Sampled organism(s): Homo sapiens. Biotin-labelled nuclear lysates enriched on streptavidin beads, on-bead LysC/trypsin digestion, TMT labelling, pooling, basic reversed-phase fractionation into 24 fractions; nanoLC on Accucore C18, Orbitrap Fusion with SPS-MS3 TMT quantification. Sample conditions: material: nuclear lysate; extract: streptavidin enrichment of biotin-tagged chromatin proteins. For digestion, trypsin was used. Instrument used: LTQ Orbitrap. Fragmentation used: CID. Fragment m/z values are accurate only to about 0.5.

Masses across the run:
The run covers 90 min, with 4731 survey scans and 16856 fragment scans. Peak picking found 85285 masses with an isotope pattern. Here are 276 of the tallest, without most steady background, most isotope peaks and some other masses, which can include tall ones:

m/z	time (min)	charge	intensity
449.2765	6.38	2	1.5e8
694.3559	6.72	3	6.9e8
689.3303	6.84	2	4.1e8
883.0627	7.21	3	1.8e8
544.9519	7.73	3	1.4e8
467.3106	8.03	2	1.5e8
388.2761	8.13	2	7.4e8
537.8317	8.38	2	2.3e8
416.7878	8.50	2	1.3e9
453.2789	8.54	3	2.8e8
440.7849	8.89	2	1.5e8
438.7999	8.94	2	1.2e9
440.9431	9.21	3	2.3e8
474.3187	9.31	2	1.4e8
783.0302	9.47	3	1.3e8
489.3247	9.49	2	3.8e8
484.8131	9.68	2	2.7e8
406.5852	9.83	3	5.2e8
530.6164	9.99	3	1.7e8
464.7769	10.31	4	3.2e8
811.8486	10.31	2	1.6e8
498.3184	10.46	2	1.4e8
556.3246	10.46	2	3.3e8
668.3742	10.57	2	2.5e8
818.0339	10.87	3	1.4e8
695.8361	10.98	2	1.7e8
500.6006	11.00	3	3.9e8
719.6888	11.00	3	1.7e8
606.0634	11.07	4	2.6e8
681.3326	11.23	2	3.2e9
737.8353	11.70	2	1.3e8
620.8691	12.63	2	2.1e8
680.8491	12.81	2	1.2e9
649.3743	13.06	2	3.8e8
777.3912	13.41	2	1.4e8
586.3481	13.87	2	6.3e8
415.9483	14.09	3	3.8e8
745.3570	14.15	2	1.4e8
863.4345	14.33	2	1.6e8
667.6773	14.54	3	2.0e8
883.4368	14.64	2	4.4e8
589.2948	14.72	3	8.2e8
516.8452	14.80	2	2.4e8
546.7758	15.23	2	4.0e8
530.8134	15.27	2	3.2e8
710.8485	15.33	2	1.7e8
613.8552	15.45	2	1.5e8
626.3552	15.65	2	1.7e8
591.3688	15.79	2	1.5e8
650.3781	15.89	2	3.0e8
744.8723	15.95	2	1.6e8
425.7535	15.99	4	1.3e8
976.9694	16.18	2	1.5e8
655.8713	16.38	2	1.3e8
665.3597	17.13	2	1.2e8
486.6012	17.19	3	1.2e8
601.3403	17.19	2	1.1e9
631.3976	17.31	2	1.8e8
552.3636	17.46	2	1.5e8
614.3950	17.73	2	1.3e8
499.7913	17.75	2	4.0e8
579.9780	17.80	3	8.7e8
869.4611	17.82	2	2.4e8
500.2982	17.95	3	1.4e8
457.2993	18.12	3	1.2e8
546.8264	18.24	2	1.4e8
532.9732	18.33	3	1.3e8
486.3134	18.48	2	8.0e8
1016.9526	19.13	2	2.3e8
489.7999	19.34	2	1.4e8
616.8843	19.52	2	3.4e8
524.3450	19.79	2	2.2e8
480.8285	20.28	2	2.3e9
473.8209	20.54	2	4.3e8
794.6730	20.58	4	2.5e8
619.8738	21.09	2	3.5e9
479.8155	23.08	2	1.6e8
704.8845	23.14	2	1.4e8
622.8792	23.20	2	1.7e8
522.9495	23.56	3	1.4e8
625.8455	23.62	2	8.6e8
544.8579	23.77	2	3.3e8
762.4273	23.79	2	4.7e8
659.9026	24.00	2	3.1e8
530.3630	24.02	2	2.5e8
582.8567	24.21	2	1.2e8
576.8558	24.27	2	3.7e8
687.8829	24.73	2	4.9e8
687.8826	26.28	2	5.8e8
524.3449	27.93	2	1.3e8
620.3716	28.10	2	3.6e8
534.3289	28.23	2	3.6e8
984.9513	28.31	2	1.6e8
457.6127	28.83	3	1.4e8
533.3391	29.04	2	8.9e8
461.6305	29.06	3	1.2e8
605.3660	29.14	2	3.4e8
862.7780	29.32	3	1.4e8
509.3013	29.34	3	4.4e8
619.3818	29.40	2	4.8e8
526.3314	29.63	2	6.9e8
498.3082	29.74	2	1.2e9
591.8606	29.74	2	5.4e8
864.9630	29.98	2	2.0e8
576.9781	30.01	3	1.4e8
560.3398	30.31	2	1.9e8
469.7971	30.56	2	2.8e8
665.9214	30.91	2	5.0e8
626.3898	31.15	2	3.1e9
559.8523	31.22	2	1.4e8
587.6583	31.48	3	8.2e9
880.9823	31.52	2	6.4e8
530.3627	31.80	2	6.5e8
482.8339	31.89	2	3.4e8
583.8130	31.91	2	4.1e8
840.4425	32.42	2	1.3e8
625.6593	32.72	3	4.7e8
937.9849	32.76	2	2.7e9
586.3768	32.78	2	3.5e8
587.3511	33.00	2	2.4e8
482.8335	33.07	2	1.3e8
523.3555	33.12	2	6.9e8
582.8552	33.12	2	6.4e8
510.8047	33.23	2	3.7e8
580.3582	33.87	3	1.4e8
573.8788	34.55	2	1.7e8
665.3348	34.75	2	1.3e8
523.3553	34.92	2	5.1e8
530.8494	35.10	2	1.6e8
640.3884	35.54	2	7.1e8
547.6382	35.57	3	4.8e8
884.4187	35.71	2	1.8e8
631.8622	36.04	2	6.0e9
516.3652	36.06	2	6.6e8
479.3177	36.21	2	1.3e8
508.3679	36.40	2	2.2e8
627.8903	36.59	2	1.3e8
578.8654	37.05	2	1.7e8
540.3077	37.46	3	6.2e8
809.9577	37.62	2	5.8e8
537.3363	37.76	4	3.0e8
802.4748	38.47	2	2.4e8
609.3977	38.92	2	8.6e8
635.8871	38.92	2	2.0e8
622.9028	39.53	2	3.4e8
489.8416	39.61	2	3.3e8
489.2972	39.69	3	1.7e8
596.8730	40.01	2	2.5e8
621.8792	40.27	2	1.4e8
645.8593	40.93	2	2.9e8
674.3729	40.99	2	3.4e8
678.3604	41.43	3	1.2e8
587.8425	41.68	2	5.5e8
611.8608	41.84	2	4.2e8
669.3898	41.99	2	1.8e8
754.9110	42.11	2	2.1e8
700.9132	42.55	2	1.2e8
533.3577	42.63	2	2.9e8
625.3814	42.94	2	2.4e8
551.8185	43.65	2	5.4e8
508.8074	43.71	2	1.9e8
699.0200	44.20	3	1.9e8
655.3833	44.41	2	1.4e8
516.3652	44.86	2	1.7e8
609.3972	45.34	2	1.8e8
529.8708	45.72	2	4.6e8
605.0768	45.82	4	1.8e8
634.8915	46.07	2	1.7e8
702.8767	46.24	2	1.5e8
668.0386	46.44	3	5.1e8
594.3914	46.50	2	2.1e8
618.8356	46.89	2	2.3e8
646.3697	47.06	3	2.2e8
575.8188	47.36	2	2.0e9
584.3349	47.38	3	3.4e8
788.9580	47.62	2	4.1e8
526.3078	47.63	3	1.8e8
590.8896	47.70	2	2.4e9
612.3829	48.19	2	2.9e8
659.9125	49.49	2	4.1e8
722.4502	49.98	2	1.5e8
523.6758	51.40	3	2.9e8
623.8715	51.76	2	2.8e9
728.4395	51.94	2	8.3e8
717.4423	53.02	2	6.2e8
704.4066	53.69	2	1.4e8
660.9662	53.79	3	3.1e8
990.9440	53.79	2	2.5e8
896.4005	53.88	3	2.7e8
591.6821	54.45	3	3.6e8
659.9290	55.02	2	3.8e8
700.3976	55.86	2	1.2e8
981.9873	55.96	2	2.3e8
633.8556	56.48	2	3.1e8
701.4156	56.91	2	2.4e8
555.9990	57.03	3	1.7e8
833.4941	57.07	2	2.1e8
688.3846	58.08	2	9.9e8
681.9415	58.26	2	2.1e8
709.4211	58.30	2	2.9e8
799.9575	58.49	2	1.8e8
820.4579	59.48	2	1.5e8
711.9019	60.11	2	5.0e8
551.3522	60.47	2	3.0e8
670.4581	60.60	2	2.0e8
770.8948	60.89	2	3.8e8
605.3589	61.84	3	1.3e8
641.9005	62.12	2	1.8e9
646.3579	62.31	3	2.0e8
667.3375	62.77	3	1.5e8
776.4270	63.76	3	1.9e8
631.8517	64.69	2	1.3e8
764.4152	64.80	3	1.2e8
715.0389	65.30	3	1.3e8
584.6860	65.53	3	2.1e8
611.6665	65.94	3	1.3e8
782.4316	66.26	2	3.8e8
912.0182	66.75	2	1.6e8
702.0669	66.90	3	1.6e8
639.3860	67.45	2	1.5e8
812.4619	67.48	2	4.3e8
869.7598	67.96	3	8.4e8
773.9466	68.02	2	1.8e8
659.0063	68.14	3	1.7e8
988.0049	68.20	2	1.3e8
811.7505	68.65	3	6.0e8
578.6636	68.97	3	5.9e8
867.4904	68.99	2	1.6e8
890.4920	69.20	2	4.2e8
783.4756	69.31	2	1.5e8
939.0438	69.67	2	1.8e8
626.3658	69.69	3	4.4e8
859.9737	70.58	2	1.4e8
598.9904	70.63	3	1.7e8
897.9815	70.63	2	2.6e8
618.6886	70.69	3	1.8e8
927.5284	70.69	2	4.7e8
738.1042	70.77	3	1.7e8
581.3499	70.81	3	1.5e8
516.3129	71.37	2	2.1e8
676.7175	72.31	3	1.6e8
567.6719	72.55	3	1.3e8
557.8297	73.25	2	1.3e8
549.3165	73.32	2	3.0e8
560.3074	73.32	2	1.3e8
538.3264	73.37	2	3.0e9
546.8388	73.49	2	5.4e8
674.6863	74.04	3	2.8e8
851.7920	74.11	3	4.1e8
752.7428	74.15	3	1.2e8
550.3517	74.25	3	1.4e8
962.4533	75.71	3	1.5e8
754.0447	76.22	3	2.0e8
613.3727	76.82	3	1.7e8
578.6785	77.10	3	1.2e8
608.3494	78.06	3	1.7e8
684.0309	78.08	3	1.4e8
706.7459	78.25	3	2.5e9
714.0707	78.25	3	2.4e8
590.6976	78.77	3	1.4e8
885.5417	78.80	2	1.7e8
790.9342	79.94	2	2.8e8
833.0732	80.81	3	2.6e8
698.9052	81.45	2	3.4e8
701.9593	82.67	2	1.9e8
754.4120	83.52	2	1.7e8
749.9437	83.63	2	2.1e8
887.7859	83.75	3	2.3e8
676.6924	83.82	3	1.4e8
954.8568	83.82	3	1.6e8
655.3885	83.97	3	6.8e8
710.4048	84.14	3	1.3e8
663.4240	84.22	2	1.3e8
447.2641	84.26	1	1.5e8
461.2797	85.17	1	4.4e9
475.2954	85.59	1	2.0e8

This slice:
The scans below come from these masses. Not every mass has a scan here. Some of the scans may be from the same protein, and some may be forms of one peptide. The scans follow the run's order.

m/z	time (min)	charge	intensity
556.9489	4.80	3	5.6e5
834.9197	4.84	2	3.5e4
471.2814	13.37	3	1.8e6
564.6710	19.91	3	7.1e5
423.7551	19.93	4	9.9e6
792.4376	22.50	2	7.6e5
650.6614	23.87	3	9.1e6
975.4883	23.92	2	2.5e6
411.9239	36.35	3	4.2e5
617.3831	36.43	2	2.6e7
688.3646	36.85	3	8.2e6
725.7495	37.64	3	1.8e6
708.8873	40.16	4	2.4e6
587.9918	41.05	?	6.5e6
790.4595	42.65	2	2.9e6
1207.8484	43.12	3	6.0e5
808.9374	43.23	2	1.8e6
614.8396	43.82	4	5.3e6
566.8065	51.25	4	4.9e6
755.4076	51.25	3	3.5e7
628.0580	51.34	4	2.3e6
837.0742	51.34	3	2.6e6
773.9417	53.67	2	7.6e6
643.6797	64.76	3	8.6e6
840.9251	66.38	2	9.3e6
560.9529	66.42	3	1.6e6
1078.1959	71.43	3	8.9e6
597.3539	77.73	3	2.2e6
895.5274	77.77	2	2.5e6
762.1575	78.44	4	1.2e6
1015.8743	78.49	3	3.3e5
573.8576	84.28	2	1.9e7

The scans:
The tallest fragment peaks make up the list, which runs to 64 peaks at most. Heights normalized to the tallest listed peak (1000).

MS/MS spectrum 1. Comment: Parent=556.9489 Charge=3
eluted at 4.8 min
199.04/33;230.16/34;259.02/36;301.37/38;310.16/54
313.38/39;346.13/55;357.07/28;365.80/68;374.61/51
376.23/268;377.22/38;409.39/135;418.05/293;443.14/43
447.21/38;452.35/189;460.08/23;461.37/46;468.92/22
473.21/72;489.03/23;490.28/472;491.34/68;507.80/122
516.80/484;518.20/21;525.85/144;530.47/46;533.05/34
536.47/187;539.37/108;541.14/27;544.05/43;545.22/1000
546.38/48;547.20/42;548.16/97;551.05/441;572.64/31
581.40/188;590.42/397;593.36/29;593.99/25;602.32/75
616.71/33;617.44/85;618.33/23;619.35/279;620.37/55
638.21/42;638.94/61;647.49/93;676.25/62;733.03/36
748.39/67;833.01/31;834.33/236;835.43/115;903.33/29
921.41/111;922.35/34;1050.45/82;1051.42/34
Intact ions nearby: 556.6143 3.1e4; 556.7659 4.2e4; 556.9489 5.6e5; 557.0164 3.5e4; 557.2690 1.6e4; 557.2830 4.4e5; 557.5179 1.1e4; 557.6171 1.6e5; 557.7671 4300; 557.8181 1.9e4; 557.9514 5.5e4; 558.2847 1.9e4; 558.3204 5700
First choice: (tmt)-TSEEGTSEENK(tmt), near certain, 99%
Matched peaks: 516.80 -> b8-H2O 2+, 490.28 -> y2, 551.05 -> precursor-H2O 3+, 590.42 -> b9 2+, 619.35 -> y3, 376.23 -> y1, 834.33 -> b6, 452.35 -> b7-H2O 2+, 581.40 -> b9-H2O 2+, 525.85 -> b8 2+, 921.41 -> b7, 647.49 -> b10 2+, 617.44 -> y9-H2O 2+, 1050.45 -> b8, 602.32 -> y3-NH3, 473.21 -> y2-NH3, 491.34 -> y2 isotope, 748.39 -> y4, 676.25 -> b4, 620.37 -> y3 isotope, 310.16 -> y3 2+, 461.37 -> b7 2+, 377.22 -> y1 isotope, 1051.42 -> b8 isotope, 922.35 -> b7 isotope, 468.92 -> y6 2+

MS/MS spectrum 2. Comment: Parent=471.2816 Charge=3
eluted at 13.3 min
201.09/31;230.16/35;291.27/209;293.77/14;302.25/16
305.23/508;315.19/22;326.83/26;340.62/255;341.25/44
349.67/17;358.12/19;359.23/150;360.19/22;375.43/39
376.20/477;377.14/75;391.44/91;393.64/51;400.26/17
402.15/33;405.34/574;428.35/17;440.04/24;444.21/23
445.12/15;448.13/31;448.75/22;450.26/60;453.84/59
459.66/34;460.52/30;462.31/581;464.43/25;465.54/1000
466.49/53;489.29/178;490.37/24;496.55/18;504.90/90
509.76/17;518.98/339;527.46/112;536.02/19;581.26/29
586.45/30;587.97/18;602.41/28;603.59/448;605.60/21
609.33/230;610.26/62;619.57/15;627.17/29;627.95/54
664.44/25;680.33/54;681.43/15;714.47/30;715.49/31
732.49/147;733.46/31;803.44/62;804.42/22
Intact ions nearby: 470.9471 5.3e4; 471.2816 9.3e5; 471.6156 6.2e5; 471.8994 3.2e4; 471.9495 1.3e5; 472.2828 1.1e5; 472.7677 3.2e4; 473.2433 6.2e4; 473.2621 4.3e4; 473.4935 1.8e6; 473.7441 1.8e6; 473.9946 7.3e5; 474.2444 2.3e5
First choice: (tmt)-ELHAENLK(tmt), near certain, 99%
Matched peaks: 465.54 -> precursor-H2O 3+, 462.31 -> b6 2+, 405.34 -> b5 2+, 305.23 -> b3 2+, 376.20 -> y1, 518.98 -> b7 2+, 340.62 -> b4 2+, 609.33 -> b3, 489.29 -> y2, 359.23 -> b1, 732.49 -> y4, 527.46 -> y7 2+, 377.14 -> y1 isotope, 803.44 -> y5, 610.26 -> b3 isotope, 680.33 -> b4, 733.46 -> y4 isotope, 490.37 -> y2 isotope, 804.42 -> y5 isotope, 360.19 -> b1 isotope, 681.43 -> b4 isotope

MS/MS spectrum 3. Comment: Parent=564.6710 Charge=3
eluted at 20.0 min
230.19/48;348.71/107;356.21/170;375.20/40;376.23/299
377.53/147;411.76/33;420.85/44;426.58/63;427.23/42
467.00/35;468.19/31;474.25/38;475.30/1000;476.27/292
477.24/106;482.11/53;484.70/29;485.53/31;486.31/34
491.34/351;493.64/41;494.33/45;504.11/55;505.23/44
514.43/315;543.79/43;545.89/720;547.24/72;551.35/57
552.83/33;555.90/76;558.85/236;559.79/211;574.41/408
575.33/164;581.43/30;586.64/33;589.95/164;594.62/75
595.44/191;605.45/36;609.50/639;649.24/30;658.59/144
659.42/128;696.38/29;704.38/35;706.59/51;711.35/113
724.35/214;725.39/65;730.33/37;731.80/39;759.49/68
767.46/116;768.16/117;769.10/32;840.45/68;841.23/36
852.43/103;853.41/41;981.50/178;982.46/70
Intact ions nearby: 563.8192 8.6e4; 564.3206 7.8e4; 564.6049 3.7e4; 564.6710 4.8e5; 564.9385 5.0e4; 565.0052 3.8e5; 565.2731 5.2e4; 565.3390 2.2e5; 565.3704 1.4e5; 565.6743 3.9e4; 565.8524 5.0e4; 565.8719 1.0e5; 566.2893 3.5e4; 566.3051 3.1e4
First choice: (tmt)-FHPLQEHVVK(tmt), near certain, 99%
Matched peaks: 475.30 -> y2, 609.50 -> b8 2+, 574.41 -> y3, 491.34 -> b6 2+, 514.43 -> b2, 376.23 -> y1, 476.27 -> y2 isotope, 558.85 -> precursor-H2O 3+, 724.35 -> b4, 981.50 -> b6, 356.21 -> y4 2+, 589.95 -> y8 2+, 575.33 -> y3 isotope, 658.59 -> y9 2+, 711.35 -> y4, 852.43 -> b5, 982.46 -> b6 isotope, 840.45 -> y5, 725.39 -> b4 isotope, 420.85 -> y5 2+, 853.41 -> b5 isotope, 486.31 -> a2, 484.70 -> y6 2+

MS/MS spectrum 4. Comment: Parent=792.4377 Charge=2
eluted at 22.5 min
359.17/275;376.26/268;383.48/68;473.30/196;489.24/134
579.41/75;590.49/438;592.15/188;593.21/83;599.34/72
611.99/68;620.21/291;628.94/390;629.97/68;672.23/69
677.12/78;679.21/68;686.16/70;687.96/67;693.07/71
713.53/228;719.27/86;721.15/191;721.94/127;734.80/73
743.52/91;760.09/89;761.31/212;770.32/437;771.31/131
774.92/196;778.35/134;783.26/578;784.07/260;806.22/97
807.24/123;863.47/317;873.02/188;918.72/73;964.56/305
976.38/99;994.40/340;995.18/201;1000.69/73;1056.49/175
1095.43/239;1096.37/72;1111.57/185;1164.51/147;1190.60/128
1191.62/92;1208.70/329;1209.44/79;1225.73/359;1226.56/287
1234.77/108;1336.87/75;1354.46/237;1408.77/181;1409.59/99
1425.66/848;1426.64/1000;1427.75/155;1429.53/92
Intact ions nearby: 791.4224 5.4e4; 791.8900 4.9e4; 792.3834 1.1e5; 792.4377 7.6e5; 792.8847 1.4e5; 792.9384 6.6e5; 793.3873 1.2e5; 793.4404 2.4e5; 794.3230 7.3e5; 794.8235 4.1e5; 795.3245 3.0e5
First choice: (tmt)-ENFTGSETLK(tmt), near certain, 99%
Matched peaks: 783.26 -> precursor-H2O 2+, 590.49 -> y3, 1225.73 -> y9, 994.40 -> b7, 1208.70 -> b9, 863.47 -> y6, 964.56 -> y7, 620.21 -> b3, 1226.56 -> y9 isotope, 359.17 -> b1, 376.26 -> y1, 1095.43 -> b8, 761.31 -> b5-NH3, 473.30 -> b2, 721.15 -> b4, 592.15 -> a3, 1111.57 -> y8, 778.35 -> b5, 489.24 -> y2, 1190.60 -> b9-H2O, 976.38 -> b7-H2O, 806.22 -> y5, 1191.62 -> b9-H2O isotope, 719.27 -> y4, 1096.37 -> b8 isotope

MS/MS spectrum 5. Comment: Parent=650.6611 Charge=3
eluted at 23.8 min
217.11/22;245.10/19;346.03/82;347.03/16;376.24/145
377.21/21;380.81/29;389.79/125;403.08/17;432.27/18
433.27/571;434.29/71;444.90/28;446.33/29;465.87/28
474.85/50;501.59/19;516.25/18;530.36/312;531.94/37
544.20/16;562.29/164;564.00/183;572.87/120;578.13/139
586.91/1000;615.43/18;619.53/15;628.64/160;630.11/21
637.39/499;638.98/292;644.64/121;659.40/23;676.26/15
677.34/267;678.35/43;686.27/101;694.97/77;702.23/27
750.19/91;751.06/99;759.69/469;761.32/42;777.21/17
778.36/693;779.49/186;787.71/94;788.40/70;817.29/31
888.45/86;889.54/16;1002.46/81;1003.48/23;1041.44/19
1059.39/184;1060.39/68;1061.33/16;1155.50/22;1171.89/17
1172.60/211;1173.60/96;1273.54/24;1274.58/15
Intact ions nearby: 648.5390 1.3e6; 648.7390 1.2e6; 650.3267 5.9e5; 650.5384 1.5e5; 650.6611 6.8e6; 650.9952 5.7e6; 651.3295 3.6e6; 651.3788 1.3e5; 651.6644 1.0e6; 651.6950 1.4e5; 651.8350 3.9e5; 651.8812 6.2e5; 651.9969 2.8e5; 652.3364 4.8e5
First choice: (tmt)-DLDEDANGITDEGK(tmt), near certain, 99%
Matched peaks: 586.91 -> b9 2+, 778.36 -> y5, 433.27 -> y2, 637.39 -> b10 2+, 759.69 -> b12 2+, 530.36 -> b8 2+, 677.34 -> y4, 1172.60 -> b9, 779.49 -> y5 isotope, 1059.39 -> b8, 562.29 -> y3, 376.24 -> y1, 389.79 -> y5 2+, 644.64 -> precursor-H2O 3+, 686.27 -> b11-H2O 2+ or b11-NH3 2+, 1173.60 -> b9 isotope, 787.71 -> b13 2+, 888.45 -> b6, 1002.46 -> b7, 694.97 -> b11 2+, 434.29 -> y2 isotope, 1060.39 -> b8 isotope, 474.85 -> y7 2+, 678.35 -> y4 isotope, 761.32 -> y5-NH3, 531.94 -> y8 2+, 817.29 -> b5, 446.33 -> y6 2+, 465.87 -> y7-H2O 2+, 702.23 -> b4, 1273.54 -> b10, 1003.48 -> b7 isotope, 659.40 -> y4-H2O, 1155.50 -> b9-NH3, 217.11 -> y2 2+, 377.21 -> y1 isotope, 889.54 -> b6 isotope, 1274.58 -> b10 isotope

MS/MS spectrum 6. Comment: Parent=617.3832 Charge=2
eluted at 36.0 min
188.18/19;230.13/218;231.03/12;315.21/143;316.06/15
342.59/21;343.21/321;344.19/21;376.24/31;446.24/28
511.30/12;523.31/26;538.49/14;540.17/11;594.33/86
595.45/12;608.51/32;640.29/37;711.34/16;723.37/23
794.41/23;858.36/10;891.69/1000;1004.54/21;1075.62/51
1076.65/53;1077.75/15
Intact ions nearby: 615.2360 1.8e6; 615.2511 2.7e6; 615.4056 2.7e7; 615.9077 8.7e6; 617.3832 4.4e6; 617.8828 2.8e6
First choice: (tmt)-IPAEAFK(tmt), near certain, 99%
Matched peaks: 891.69 -> y6, 343.21 -> b1, 315.21 -> a1, 594.33 -> y3, 640.29 -> b4, 608.51 -> precursor-H2O 2+, 376.24 -> y1, 446.24 -> y6 2+, 523.31 -> y2, 723.37 -> y4, 794.41 -> y5, 711.34 -> b5, 511.30 -> b3, 595.45 -> y3 isotope, 858.36 -> b6

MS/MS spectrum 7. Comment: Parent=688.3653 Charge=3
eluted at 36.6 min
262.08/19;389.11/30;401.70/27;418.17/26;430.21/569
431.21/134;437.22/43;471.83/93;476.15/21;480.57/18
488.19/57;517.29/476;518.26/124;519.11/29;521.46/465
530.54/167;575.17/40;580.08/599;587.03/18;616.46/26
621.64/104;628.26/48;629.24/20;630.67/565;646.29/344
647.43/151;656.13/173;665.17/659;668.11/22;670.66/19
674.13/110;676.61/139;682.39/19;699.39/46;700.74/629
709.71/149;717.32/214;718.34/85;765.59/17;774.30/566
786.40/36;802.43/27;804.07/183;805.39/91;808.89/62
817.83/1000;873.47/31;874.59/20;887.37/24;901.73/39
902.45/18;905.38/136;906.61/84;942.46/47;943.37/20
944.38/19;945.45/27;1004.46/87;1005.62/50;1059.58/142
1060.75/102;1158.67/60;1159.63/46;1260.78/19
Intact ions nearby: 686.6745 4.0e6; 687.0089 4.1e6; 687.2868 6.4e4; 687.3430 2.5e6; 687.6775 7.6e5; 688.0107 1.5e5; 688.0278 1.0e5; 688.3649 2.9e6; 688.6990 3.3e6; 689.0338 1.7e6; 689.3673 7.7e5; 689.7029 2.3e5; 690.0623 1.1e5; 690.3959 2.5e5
First choice: (tmt)-STPTSVASVVTSAESPASR, near certain, 99%
Matched peaks: 817.83 -> b15 2+, 665.17 -> b12-H2O 2+, 580.08 -> b10 2+, 430.21 -> y4, 774.30 -> b14 2+, 630.67 -> b11 2+, 517.29 -> y5, 521.46 -> b9-H2O 2+, 646.29 -> y6, 717.32 -> y7, 530.54 -> b9 2+, 647.43 -> y6 isotope, 709.71 -> b13 2+, 1059.58 -> b9, 905.38 -> y9, 431.21 -> y4 isotope, 518.26 -> y5 isotope, 674.13 -> b12 2+, 1060.75 -> b9 isotope, 1004.46 -> y10, 718.34 -> y7 isotope, 1158.67 -> b10, 1005.62 -> y10 isotope, 628.26 -> y6-H2O, 942.46 -> b8-H2O, 1159.63 -> b10 isotope, 699.39 -> y7-H2O, 437.22 -> b7 2+, 901.73 -> b17 2+, 786.40 -> y8-H2O, 873.47 -> b7, 401.70 -> b6 2+, 802.43 -> b6, 945.45 -> b18 2+, 418.17 -> b2, 616.46 -> b4, 887.37 -> y9-H2O, 629.24 -> y6-H2O isotope, 874.59 -> b7 isotope, 943.37 -> b8-H2O isotope, 262.08 -> y2

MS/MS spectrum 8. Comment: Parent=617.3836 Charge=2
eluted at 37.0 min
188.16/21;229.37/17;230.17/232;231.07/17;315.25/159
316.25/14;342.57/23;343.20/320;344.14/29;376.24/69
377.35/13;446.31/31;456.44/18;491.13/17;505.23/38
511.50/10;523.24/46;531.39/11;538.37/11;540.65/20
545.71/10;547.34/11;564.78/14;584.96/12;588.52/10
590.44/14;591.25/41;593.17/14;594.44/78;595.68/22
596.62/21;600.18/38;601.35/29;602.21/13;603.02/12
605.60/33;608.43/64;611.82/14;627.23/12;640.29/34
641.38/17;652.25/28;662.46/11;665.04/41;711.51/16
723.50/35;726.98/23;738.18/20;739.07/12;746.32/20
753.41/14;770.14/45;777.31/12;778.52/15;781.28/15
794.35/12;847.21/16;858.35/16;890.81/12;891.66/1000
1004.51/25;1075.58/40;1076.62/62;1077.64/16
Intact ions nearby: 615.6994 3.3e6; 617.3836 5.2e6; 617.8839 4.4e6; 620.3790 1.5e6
The same precursor as scan 6. The peaks in common include scan 6's b1, b4, y1, y2, y3, y4, y6 and y6 2+.
First choice: (tmt)-IPAEAFK(tmt), near certain, 99%
Matched peaks: 891.66 -> y6, 343.20 -> b1, 315.25 -> a1, 594.44 -> y3, 376.24 -> y1, 608.43 -> precursor-H2O 2+, 523.24 -> y2, 505.23 -> y2-H2O, 723.50 -> y4, 640.29 -> b4, 446.31 -> y6 2+, 641.38 -> b4 isotope, 377.35 -> y1 isotope

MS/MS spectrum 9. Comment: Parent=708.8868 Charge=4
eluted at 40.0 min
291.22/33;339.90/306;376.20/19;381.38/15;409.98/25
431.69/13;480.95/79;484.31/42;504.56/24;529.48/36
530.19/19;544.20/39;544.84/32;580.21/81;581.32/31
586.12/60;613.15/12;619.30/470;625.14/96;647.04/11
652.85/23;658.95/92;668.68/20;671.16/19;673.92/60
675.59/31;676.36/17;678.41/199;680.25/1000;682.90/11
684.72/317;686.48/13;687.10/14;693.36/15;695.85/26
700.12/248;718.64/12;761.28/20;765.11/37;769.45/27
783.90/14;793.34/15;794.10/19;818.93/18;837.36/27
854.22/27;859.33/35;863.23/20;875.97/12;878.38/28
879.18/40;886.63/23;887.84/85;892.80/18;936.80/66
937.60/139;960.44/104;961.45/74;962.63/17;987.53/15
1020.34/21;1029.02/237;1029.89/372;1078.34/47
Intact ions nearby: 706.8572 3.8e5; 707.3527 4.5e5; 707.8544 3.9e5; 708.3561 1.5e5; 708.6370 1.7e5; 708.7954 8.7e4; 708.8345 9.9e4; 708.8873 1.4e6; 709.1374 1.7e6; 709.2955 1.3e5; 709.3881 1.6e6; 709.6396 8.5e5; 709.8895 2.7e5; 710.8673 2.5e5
First choice: (tmt)-EATAQK(tmt)PTGSVGSTVTT(ph)PPPLVR, very likely, 90%
Matched peaks: 684.72 -> precursor-H3PO4 4+, 339.90 -> y6 2+, 1029.02 -> b17-H3PO4 2+, 678.41 -> y6, 960.44 -> y8, 887.84 -> b14 2+, 484.31 -> y4, 765.11 -> b11 2+, 859.33 -> y7, 291.22 -> y5 2+, 652.85 -> y12 2+

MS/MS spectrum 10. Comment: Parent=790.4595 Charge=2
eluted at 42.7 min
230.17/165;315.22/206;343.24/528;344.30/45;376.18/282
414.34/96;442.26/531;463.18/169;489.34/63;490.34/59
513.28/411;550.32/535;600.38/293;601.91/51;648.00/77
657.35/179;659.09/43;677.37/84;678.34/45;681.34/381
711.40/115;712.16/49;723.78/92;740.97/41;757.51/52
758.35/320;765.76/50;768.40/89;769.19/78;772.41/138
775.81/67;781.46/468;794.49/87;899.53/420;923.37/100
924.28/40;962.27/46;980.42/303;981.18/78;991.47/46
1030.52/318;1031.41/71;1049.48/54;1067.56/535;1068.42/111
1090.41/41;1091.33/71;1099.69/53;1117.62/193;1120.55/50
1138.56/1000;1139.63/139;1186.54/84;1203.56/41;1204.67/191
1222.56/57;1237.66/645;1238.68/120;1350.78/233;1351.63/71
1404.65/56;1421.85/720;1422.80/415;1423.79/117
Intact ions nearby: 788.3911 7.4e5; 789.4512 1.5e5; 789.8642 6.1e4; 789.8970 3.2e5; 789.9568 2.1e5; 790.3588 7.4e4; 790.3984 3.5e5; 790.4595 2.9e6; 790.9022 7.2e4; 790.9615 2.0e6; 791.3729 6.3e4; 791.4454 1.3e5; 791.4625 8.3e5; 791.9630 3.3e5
First choice: (tmt)-LVASGELMSSK(tmt), near certain, 99%
Matched peaks: 1138.56 -> y9, 1237.66 -> y10, 550.32 -> y3, 1067.56 -> y8, 442.26 -> b2, 343.24 -> b1, 781.46 -> precursor-H2O 2+, 899.53 -> b7, 513.28 -> b3, 681.34 -> y4, 1030.52 -> b8, 980.42 -> y7, 600.38 -> b4, 376.18 -> y1, 315.22 -> a1, 1117.62 -> b9, 1204.67 -> b10, 657.35 -> b5, 463.18 -> y2, 1139.63 -> y9 isotope, 1238.68 -> y10 isotope, 1068.42 -> y8 isotope, 923.37 -> y6, 414.34 -> a2, 768.40 -> b6-H2O, 794.49 -> y5, 1186.54 -> b10-H2O, 1031.41 -> b8 isotope, 1049.48 -> y8-H2O, 1099.69 -> b9-H2O, 1120.55 -> y9-H2O, 924.28 -> y6 isotope

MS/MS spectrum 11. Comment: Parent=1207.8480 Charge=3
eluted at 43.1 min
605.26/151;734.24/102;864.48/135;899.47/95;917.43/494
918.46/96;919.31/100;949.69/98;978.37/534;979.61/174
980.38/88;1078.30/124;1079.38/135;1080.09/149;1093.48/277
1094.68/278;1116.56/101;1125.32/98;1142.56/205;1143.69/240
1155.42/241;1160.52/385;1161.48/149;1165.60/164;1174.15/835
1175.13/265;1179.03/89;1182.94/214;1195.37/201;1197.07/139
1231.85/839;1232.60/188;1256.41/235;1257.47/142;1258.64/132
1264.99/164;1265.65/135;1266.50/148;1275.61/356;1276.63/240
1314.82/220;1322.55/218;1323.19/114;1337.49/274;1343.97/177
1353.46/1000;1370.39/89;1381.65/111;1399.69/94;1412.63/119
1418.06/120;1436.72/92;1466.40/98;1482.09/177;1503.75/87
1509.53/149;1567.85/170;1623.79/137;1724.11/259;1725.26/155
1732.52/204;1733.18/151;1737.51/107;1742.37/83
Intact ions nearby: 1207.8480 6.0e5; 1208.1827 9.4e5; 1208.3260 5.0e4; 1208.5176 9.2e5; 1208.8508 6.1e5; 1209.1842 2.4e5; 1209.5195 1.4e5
First choice: (tmt)-FVEEEDDDEEEEEENLDDQDEQGNLK(tmt) with a sodium ion in place of a proton (+21.982 Da) (unlocalised), toss-up, 40% / other, toss-up, 60%
Matched peaks: 1353.46 -> b20 2+, 1231.85 -> b18 2+, 1174.15 -> b17 2+, 978.37 -> b6, 917.43 -> y6, 1160.52 -> y8, 1275.61 -> y9, 1093.48 -> b7, 1337.49 -> b9, 1276.63 -> y9 isotope, 1322.55 -> y20 2+, 1142.56 -> y8-H2O, 1343.97 -> b20-H2O 2+, 1264.99 -> y19 2+, 605.26 -> b3, 1161.48 -> y8 isotope, 1509.53 -> y23 2+, 1623.79 -> b25 2+, 1078.30 -> y16 2+, 1412.63 -> y10, 734.24 -> b4, 1466.40 -> b10, 949.69 -> y14 2+, 918.46 -> y6 isotope, 899.47 -> y6-H2O

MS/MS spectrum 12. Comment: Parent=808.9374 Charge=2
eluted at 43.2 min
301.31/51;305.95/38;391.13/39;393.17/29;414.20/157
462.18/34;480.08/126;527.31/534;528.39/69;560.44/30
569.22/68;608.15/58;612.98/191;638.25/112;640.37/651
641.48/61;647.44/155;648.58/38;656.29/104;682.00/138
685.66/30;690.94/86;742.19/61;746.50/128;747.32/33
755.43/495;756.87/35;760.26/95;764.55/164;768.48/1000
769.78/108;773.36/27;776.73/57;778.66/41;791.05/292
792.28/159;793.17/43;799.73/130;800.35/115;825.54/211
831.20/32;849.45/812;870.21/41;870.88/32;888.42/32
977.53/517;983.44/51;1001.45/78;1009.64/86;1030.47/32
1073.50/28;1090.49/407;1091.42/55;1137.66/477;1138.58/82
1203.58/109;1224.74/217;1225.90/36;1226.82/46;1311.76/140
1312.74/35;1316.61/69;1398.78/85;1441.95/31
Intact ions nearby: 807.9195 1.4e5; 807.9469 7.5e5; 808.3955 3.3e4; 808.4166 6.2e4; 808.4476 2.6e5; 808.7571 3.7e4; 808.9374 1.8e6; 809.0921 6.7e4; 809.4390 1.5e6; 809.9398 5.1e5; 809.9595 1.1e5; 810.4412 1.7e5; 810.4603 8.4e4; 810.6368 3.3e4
First choice: (tmt)-ALLLQGPSQSSSEA, near certain, 99%
Matched peaks: 768.48 -> b5, 849.45 -> y9, 640.37 -> b4, 527.31 -> b3, 977.53 -> y10, 1137.66 -> b9, 1090.49 -> y11, 1224.74 -> b10, 825.54 -> b6, 792.28 -> y8, 414.20 -> b2, 1311.76 -> b11, 799.73 -> precursor-H2O 2+, 480.08 -> y5, 1203.58 -> y12, 1009.64 -> b8, 1398.78 -> b12, 1138.58 -> b9 isotope, 528.39 -> b3 isotope, 1316.61 -> y13, 641.48 -> b4 isotope, 608.15 -> y6, 1091.42 -> y11 isotope, 301.31 -> b1, 793.17 -> y8 isotope, 1225.90 -> b10 isotope, 1312.74 -> b11 isotope, 462.18 -> y5-H2O, 393.17 -> y4, 1073.50 -> y11-NH3

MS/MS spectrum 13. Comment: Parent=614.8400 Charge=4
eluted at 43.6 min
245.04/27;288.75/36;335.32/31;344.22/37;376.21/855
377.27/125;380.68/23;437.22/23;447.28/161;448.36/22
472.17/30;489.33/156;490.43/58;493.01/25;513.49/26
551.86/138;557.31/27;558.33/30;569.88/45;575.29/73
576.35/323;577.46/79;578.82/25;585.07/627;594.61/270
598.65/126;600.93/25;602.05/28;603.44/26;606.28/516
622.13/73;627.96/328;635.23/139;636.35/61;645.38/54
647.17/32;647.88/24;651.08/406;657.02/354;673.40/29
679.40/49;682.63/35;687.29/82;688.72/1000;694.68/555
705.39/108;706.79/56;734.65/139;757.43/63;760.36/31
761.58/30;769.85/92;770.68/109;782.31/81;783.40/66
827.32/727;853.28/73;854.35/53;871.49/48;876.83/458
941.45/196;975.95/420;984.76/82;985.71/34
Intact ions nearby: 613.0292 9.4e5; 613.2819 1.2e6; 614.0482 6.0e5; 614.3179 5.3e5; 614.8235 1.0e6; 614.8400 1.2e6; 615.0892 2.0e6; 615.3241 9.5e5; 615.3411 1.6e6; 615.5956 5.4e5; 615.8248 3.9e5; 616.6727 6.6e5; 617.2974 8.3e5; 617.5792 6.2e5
First choice: (tmt)-SSENILTVHEQANVESLK(tmt), near certain, 99%
Matched peaks: 376.21 -> y1, 827.32 -> b13 2+, 606.28 -> b9 2+, 876.83 -> b14 2+, 576.35 -> y3, 941.45 -> b15 2+, 489.33 -> y2, 734.65 -> b11 2+, 377.27 -> y1 isotope, 705.39 -> y4, 769.85 -> b12 2+, 687.29 -> y4-H2O, 984.76 -> b16 2+, 577.46 -> y3 isotope, 490.43 -> y2 isotope, 647.17 -> b4, 760.36 -> b5, 558.33 -> y3-H2O

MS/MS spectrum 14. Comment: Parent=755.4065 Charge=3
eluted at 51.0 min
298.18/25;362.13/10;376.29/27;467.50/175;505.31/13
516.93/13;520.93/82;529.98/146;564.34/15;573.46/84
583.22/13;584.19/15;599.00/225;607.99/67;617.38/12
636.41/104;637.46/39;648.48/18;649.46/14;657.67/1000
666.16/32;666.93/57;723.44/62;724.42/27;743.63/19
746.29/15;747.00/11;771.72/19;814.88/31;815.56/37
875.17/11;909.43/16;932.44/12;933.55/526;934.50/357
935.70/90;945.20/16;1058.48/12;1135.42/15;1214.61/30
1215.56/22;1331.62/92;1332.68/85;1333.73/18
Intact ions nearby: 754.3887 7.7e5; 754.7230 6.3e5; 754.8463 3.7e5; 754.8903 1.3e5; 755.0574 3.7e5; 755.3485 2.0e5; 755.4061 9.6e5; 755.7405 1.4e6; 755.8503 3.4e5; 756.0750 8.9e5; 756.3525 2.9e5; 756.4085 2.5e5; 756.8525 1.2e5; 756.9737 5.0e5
First choice: (tmt)-APSEEDSLSSVPISPYK(tmt), near certain, 99%
Matched peaks: 657.67 -> b11-H2O 2+, 933.55 -> y6, 934.50 -> y6 isotope, 467.50 -> y6 2+, 529.98 -> b8 2+, 636.41 -> y3, 1331.62 -> b11, 1332.68 -> b11 isotope, 573.46 -> b9 2+, 520.93 -> b8-H2O 2+, 607.99 -> b10-H2O 2+, 723.44 -> y4, 637.46 -> y3 isotope, 666.16 -> b11 2+, 814.88 -> b14 2+, 1214.61 -> b10-H2O, 376.29 -> y1, 724.42 -> y4 isotope, 1215.56 -> b10-H2O isotope

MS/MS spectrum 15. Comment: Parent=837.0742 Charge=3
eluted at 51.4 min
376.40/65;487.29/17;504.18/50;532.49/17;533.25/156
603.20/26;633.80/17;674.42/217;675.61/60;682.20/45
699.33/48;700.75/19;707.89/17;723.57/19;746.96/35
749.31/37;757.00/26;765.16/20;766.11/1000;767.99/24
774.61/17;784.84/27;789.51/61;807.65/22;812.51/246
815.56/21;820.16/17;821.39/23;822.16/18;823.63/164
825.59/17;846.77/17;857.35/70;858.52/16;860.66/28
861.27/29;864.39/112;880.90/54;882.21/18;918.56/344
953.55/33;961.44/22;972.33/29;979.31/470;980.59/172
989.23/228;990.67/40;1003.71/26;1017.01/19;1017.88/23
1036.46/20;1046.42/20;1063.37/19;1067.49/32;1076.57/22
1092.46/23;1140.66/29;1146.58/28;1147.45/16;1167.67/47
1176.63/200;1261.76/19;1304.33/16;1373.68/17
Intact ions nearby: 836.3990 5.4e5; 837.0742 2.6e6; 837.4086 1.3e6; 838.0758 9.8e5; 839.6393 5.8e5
First choice: (tmt)-GMDSEDDLRDEVEDAVQK(tmt), near certain, 99%
Matched peaks: 766.11 -> y11 2+, 979.31 -> b7, 918.56 -> y6 or b14 2+, 989.23 -> y15 2+, 674.42 -> y4, 823.63 -> y12 2+, 533.25 -> b3, 864.39 -> b6, 376.40 -> y1, 789.51 -> y5, 675.61 -> y4 isotope, 880.90 -> y13 2+, 504.18 -> y2, 682.20 -> b10 2+, 749.31 -> b5, 746.96 -> b11 2+, 1067.49 -> b17 2+, 1146.58 -> y8, 757.00 -> y11-H2O 2+, 1003.71 -> b16 2+, 1092.46 -> b8, 961.44 -> b7-H2O, 1147.45 -> y8 isotope

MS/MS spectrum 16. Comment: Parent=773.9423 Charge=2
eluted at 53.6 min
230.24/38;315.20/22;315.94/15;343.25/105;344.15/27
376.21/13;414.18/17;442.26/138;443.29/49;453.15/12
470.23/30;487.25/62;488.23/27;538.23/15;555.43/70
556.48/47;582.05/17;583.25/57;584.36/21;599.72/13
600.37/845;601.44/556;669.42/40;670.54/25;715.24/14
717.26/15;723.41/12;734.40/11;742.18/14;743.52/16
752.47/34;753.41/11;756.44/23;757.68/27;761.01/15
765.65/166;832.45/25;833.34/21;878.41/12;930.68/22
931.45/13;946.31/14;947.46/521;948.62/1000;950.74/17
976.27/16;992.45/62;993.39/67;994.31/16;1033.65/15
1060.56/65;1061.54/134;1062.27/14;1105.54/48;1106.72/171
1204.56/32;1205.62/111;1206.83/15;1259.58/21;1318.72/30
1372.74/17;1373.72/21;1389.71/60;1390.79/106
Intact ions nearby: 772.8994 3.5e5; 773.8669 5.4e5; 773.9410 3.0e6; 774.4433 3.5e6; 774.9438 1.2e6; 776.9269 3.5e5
First choice: (tmt)-LVINYDLPTNR, near certain, 99%
Matched peaks: 600.37 -> y5, 947.46 -> b6, 765.65 -> precursor-NH3 2+, 442.26 -> b2, 343.25 -> b1, 555.43 -> b3, 1060.56 -> b7, 992.45 -> y8, 487.25 -> y4, 583.25 -> y5-NH3, 443.29 -> b2 isotope, 1105.54 -> y9, 669.42 -> b4, 1204.56 -> y10, 470.23 -> y4-NH3, 488.23 -> y4 isotope, 832.45 -> b5, 315.20 -> a1, 584.36 -> y5-NH3 isotope, 1372.74 -> b10

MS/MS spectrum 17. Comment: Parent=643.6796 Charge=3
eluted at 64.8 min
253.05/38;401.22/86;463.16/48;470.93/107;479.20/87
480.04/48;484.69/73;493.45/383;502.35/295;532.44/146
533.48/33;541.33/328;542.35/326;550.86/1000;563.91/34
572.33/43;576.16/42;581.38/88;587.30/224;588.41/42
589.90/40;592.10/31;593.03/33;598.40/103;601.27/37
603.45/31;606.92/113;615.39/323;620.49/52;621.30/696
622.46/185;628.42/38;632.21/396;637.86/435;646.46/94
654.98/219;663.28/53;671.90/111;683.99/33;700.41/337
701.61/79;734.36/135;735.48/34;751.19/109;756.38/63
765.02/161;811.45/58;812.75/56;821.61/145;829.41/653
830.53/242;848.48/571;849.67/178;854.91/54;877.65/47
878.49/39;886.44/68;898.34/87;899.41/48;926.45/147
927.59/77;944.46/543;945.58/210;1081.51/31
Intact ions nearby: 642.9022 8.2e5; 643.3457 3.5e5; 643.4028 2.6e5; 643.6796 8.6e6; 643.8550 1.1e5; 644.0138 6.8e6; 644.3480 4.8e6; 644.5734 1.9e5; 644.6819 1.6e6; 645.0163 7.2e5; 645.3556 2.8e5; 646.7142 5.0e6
First choice: (tmt)-LYDLNHN(deam)EIGELIR, near certain, 99%
Matched peaks: 550.86 -> b7 2+, 621.30 -> b3, 829.41 -> y7, 848.48 -> b5, 944.46 -> y8, 637.86 -> precursor-H2O 3+, 493.45 -> b6 2+, 700.41 -> y6, 541.33 -> y9 2+, 615.39 -> b8 2+, 830.53 -> y7 isotope, 587.30 -> y5, 654.98 -> y11 2+, 945.58 -> y8 isotope, 622.46 -> b3 isotope, 849.67 -> b5 isotope, 765.02 -> b11 2+, 926.45 -> y8-H2O, 532.44 -> y9-H2O 2+, 821.61 -> b12 2+, 734.36 -> b4, 671.90 -> b9 2+, 598.40 -> y10 2+, 401.22 -> y3, 927.59 -> y8-H2O isotope, 811.45 -> y7-H2O, 588.41 -> y5 isotope, 735.48 -> b4 isotope, 1081.51 -> y9

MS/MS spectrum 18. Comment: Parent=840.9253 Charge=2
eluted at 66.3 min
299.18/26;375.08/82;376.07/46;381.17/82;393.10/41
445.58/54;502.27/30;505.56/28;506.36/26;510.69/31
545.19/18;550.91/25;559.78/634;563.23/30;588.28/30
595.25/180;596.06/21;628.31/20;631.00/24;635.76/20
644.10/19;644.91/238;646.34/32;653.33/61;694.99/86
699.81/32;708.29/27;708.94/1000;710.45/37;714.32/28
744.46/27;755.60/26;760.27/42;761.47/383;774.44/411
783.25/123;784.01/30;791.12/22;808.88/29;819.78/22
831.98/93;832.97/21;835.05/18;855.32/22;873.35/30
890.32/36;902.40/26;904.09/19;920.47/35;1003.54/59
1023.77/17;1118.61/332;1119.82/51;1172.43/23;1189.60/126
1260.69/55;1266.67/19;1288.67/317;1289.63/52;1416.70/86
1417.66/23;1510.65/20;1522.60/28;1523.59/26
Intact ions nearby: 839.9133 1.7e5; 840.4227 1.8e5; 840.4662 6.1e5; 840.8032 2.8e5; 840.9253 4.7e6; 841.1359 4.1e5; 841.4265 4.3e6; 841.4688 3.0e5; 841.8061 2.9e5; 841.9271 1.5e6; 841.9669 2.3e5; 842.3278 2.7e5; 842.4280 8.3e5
First choice: (tmt)-RFLDELDAVQMD, near certain, 99%
Matched peaks: 708.94 -> b10 2+, 559.78 -> b7 2+, 774.44 -> b11 2+, 761.47 -> b4, 1118.61 -> b7, 1288.67 -> b9, 644.91 -> b9 2+, 595.25 -> b8 2+, 1189.60 -> b8, 831.98 -> precursor-H2O 2+, 1416.70 -> b10, 375.08 -> y3-H2O, 1003.54 -> b6, 1260.69 -> a9, 1289.63 -> b9 isotope, 393.10 -> y3, 890.32 -> b5, 920.47 -> y8, 646.34 -> b3, 873.35 -> b5-NH3, 563.23 -> y5, 744.46 -> b4-NH3, 902.40 -> y8-H2O, 1417.66 -> b10 isotope, 628.31 -> b3-H2O, 545.19 -> y5-H2O

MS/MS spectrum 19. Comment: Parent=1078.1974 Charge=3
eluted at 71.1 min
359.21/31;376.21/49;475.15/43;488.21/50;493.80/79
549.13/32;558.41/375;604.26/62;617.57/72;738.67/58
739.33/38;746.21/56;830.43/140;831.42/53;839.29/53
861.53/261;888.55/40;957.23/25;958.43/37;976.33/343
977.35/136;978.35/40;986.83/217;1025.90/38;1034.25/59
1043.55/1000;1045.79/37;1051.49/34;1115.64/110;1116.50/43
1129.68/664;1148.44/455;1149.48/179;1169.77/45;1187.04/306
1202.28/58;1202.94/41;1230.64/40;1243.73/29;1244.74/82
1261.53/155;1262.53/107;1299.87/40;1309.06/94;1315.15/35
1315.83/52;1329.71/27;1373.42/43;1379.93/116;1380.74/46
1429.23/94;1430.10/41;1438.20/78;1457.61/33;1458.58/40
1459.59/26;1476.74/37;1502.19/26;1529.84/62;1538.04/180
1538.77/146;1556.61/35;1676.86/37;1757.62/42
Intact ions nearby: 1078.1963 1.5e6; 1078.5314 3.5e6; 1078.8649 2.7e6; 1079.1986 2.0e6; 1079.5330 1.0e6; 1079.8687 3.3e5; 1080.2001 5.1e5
First choice: (tmt)-EEEEDDGDLPVVAEFVDERPEEVK(tmt), near certain, 99%
Matched peaks: 1043.55 -> y16 2+, 1148.44 -> b8, 558.41 -> y7 2+, 976.33 -> b6, 1187.04 -> y19 2+, 861.53 -> b5, 986.83 -> y15 2+ or y6, 1149.48 -> b8 isotope, 1261.53 -> b9, 1538.77 -> b12-H2O, 830.43 -> y5, 977.35 -> b6 isotope, 1379.93 -> b22 2+, 1115.64 -> y7, 1262.53 -> b9 isotope, 1309.06 -> y21 2+, 493.80 -> y6 2+, 604.26 -> y3, 1202.28 -> b19 2+, 746.21 -> b4, 839.29 -> y12 2+, 831.42 -> y5 isotope, 488.21 -> b2, 376.21 -> y1, 1373.42 -> y22 2+, 1116.50 -> y7 isotope, 475.15 -> y2, 888.55 -> y13 2+, 1230.64 -> y8, 958.43 -> b6-H2O, 1676.86 -> y12, 1476.74 -> y10, 1315.15 -> b21 2+, 1556.61 -> b12, 1457.61 -> b11, 1329.71 -> y9

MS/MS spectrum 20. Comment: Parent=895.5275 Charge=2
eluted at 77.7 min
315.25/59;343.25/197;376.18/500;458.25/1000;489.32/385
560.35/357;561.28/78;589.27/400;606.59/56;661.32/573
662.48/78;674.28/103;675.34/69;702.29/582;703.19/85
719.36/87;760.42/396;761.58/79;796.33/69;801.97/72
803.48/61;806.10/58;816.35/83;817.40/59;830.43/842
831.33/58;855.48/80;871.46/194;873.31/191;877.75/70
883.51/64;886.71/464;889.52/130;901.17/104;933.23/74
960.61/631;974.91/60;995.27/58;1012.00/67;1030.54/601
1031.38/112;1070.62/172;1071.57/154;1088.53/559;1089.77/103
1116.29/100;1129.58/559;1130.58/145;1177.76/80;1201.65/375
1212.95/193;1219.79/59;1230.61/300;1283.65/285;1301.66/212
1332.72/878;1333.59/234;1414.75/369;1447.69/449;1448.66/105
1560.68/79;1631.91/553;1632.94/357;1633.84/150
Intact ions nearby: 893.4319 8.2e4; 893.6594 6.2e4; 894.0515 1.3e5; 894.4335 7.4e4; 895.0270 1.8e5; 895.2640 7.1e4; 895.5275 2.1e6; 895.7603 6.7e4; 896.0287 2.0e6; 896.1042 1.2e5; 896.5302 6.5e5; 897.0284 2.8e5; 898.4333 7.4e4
First choice: (tmt)-IDMLQAEVTALK(tmt), near certain, 99%
Matched peaks: 458.25 -> b2, 1332.72 -> y10, 830.43 -> b5, 960.61 -> y7, 1030.54 -> b7, 702.29 -> b4, 661.32 -> y4, 1088.53 -> y8, 1129.58 -> b8, 376.18 -> y1, 886.71 -> precursor-H2O 2+, 1447.69 -> y11, 589.27 -> b3, 760.42 -> y5, 489.32 -> y2, 1201.65 -> y9, 1414.75 -> b11, 560.35 -> y3, 1230.61 -> b9, 1283.65 -> b10-H2O, 1333.59 -> y10 isotope, 1301.66 -> b10, 343.25 -> b1, 871.46 -> y6-H2O, 1070.62 -> y8-H2O, 1130.58 -> b8 isotope, 889.52 -> y6, 1031.38 -> b7 isotope, 1448.66 -> y11 isotope, 674.28 -> a4, 703.19 -> b4 isotope, 761.58 -> y5 isotope, 662.48 -> y4 isotope, 883.51 -> b6-H2O, 315.25 -> a1, 831.33 -> b5 isotope

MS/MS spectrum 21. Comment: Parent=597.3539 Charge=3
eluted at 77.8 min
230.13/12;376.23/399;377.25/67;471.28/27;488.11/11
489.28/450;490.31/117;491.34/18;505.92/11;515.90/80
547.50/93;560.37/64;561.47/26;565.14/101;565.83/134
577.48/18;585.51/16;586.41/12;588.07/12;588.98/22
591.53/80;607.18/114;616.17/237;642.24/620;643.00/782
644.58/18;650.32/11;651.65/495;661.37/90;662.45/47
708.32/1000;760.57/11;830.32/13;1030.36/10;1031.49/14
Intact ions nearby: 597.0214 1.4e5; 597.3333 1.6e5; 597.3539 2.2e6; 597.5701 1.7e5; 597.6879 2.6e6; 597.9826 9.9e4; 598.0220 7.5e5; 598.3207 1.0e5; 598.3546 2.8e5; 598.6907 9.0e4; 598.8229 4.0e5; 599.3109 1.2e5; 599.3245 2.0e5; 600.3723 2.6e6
Same neutral mass as scan 20, in a different charge state and at about the same time. The peaks in common include that scan's y1, y2, y3 and y4.
First choice: (tmt)-IDMLQAEVTALK(tmt), near certain, 99%
Matched peaks: 708.32 -> b11 2+, 642.24 -> b10-H2O 2+, 651.65 -> b10 2+, 489.28 -> y2, 376.23 -> y1, 616.17 -> b9 2+, 490.31 -> y2 isotope, 607.18 -> b9-H2O 2+ or b9-NH3 2+, 565.14 -> b8 2+, 661.37 -> y4, 591.53 -> precursor-H2O 3+, 515.90 -> b7 2+, 377.25 -> y1 isotope, 560.37 -> y3, 662.45 -> y4 isotope, 471.28 -> y2-H2O, 561.47 -> y3 isotope

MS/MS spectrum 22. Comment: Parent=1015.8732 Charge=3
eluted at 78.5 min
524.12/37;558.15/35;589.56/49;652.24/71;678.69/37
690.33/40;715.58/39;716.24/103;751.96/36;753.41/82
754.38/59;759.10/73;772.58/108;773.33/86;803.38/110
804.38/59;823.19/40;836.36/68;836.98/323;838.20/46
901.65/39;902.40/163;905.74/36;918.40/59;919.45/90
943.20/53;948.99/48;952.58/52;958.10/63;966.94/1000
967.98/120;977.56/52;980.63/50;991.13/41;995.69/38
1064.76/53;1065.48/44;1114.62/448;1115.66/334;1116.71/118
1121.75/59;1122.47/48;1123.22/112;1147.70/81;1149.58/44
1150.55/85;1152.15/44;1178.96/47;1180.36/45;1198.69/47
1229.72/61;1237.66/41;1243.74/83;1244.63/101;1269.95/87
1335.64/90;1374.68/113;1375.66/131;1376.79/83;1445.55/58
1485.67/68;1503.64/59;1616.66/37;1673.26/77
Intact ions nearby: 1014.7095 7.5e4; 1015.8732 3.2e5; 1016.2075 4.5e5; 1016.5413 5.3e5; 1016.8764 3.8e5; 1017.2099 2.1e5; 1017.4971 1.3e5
First choice: (tmt)-FFQTPEGLSHGIQMEPVDLTVNK(tmt), near certain, 99%
Matched peaks: 966.94 -> b15 2+, 1114.62 -> y8, 1115.66 -> y8 isotope, 836.98 -> y13 2+, 902.40 -> b14 2+, 1374.68 -> y10, 803.38 -> y5, 772.58 -> b12 2+, 716.24 -> b11 2+, 1335.64 -> b22 2+ or y22 2+, 1269.95 -> b21-H2O 2+ or b21-NH3 2+, 1243.74 -> y9, 753.41 -> b4, 652.24 -> b3, 804.38 -> y5 isotope, 918.40 -> y6, 1064.76 -> b17 2+, 948.99 -> y15 2+, 1149.58 -> b8, 690.33 -> y4, 751.96 -> y11 2+

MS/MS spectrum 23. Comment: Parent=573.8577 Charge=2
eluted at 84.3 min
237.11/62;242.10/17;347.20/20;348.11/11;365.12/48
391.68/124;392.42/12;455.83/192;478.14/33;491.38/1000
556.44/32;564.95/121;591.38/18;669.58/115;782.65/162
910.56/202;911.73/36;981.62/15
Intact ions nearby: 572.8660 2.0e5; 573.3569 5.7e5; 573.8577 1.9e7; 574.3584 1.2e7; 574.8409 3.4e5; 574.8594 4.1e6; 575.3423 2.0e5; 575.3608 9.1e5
First choice: (tmt)-INVLLQAF, near certain, 99%
Matched peaks: 910.56 -> b6, 782.65 -> b5, 564.95 -> precursor-H2O 2+, 669.58 -> b4, 237.11 -> y2, 365.12 -> y3, 911.73 -> b6 isotope, 478.14 -> y4, 556.44 -> b3, 347.20 -> y3-H2O, 981.62 -> b7

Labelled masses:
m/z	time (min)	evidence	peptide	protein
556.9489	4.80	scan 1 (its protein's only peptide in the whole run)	(tmt)-TSEEGTSEENK(tmt)	GTF3C3 (rests on one peptide)
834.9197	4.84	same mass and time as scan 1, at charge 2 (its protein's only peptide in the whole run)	(tmt)-TSEEGTSEENK(tmt)	GTF3C3 (rests on one peptide)
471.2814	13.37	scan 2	(tmt)-ELHAENLK(tmt)	ARL6IP6
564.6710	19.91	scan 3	(tmt)-FHPLQEHVVK(tmt)	SUPT6H
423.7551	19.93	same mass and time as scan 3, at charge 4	(tmt)-FHPLQEHVVK(tmt)	SUPT6H
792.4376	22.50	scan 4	(tmt)-ENFTGSETLK(tmt)	NXF2 (or a close relative)
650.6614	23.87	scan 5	(tmt)-DLDEDANGITDEGK(tmt)	DNTTIP2
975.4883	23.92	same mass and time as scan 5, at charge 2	(tmt)-DLDEDANGITDEGK(tmt)	DNTTIP2
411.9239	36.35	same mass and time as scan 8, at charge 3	(tmt)-IPAEAFK(tmt)	NXF2
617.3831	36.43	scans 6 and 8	(tmt)-IPAEAFK(tmt)	NXF2
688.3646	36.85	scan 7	(tmt)-STPTSVASVVTSAESPASR	GATAD2A
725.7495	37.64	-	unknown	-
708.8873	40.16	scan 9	(tmt)-EATAQK(tmt)PTGSVGSTVTT(ph)PPPLVR	GATAD2A
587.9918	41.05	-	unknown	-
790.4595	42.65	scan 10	(tmt)-LVASGELMSSK(tmt)	SNRNP200
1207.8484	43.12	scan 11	(tmt)-FVEEEDDDEEEEEENLDDQDEQGNLK(tmt) + a sodium ion in place of a proton (+21.982 Da) (site open) (only a guess)	SUPT6H, if the peptide is right
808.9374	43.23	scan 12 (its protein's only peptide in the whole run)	(tmt)-ALLLQGPSQSSSEA	RGS19 (rests on one peptide)
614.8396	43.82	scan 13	(tmt)-SSENILTVHEQANVESLK(tmt)	DNTTIP2
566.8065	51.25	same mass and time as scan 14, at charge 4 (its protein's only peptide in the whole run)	(tmt)-APSEEDSLSSVPISPYK(tmt)	MRPS18B (rests on one peptide)
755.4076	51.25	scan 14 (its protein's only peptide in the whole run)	(tmt)-APSEEDSLSSVPISPYK(tmt)	MRPS18B (rests on one peptide)
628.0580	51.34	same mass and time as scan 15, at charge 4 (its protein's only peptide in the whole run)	(tmt)-GMDSEDDLRDEVEDAVQK(tmt)	OTUD3 (rests on one peptide)
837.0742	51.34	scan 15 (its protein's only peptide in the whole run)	(tmt)-GMDSEDDLRDEVEDAVQK(tmt)	OTUD3 (rests on one peptide)
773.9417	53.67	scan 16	(tmt)-LVINYDLPTNR	EIF4A1 (or a close relative)
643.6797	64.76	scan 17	(tmt)-LYDLNHN(deam)EIGELIR	SNRNP200
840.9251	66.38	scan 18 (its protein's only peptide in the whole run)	(tmt)-RFLDELDAVQMD	POLR1C (rests on one peptide)
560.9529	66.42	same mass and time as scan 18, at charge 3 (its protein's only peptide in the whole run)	(tmt)-RFLDELDAVQMD	POLR1C (rests on one peptide)
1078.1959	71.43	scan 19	(tmt)-EEEEDDGDLPVVAEFVDERPEEVK(tmt)	BUD13
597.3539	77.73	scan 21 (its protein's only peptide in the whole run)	(tmt)-IDMLQAEVTALK(tmt)	RAB3IL1 (rests on one peptide)
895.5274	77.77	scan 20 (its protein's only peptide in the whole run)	(tmt)-IDMLQAEVTALK(tmt)	RAB3IL1 (rests on one peptide)
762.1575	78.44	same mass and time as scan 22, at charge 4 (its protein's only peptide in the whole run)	(tmt)-FFQTPEGLSHGIQMEPVDLTVNK(tmt)	KLF3 (rests on one peptide)
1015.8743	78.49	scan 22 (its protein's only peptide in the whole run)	(tmt)-FFQTPEGLSHGIQMEPVDLTVNK(tmt)	KLF3 (rests on one peptide)
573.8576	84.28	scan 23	(tmt)-INVLLQAF	SNRNP200

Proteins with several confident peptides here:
- Scans 4, 6 and 8: 2 peptides of Nuclear RNA export factor 2 (NXF2, Q9GZY0). These scans cover residues 380-389 and 617-623 of its 626 residues. 1 of the peptides could also come from a close relative.
- Scans 5 and 13: 2 peptides of Deoxynucleotidyltransferase terminal-interacting protein 2 (DNTTIP2, Q5QJE6). These scans cover residues 273-290 and 298-311 of its 756 residues.
- Scans 7 and 9: 2 peptides of Transcriptional repressor p66-alpha (GATAD2A, Q86YP4). These scans cover residues 173-195 and 326-344 of its 633 residues.
- Scans 10, 17 and 23: 3 peptides of U5 small nuclear ribonucleoprotein 200 kDa helicase (SNRNP200, O75643). These scans cover residues 244-254, 1059-1066 and 1153-1166 of its 2136 residues.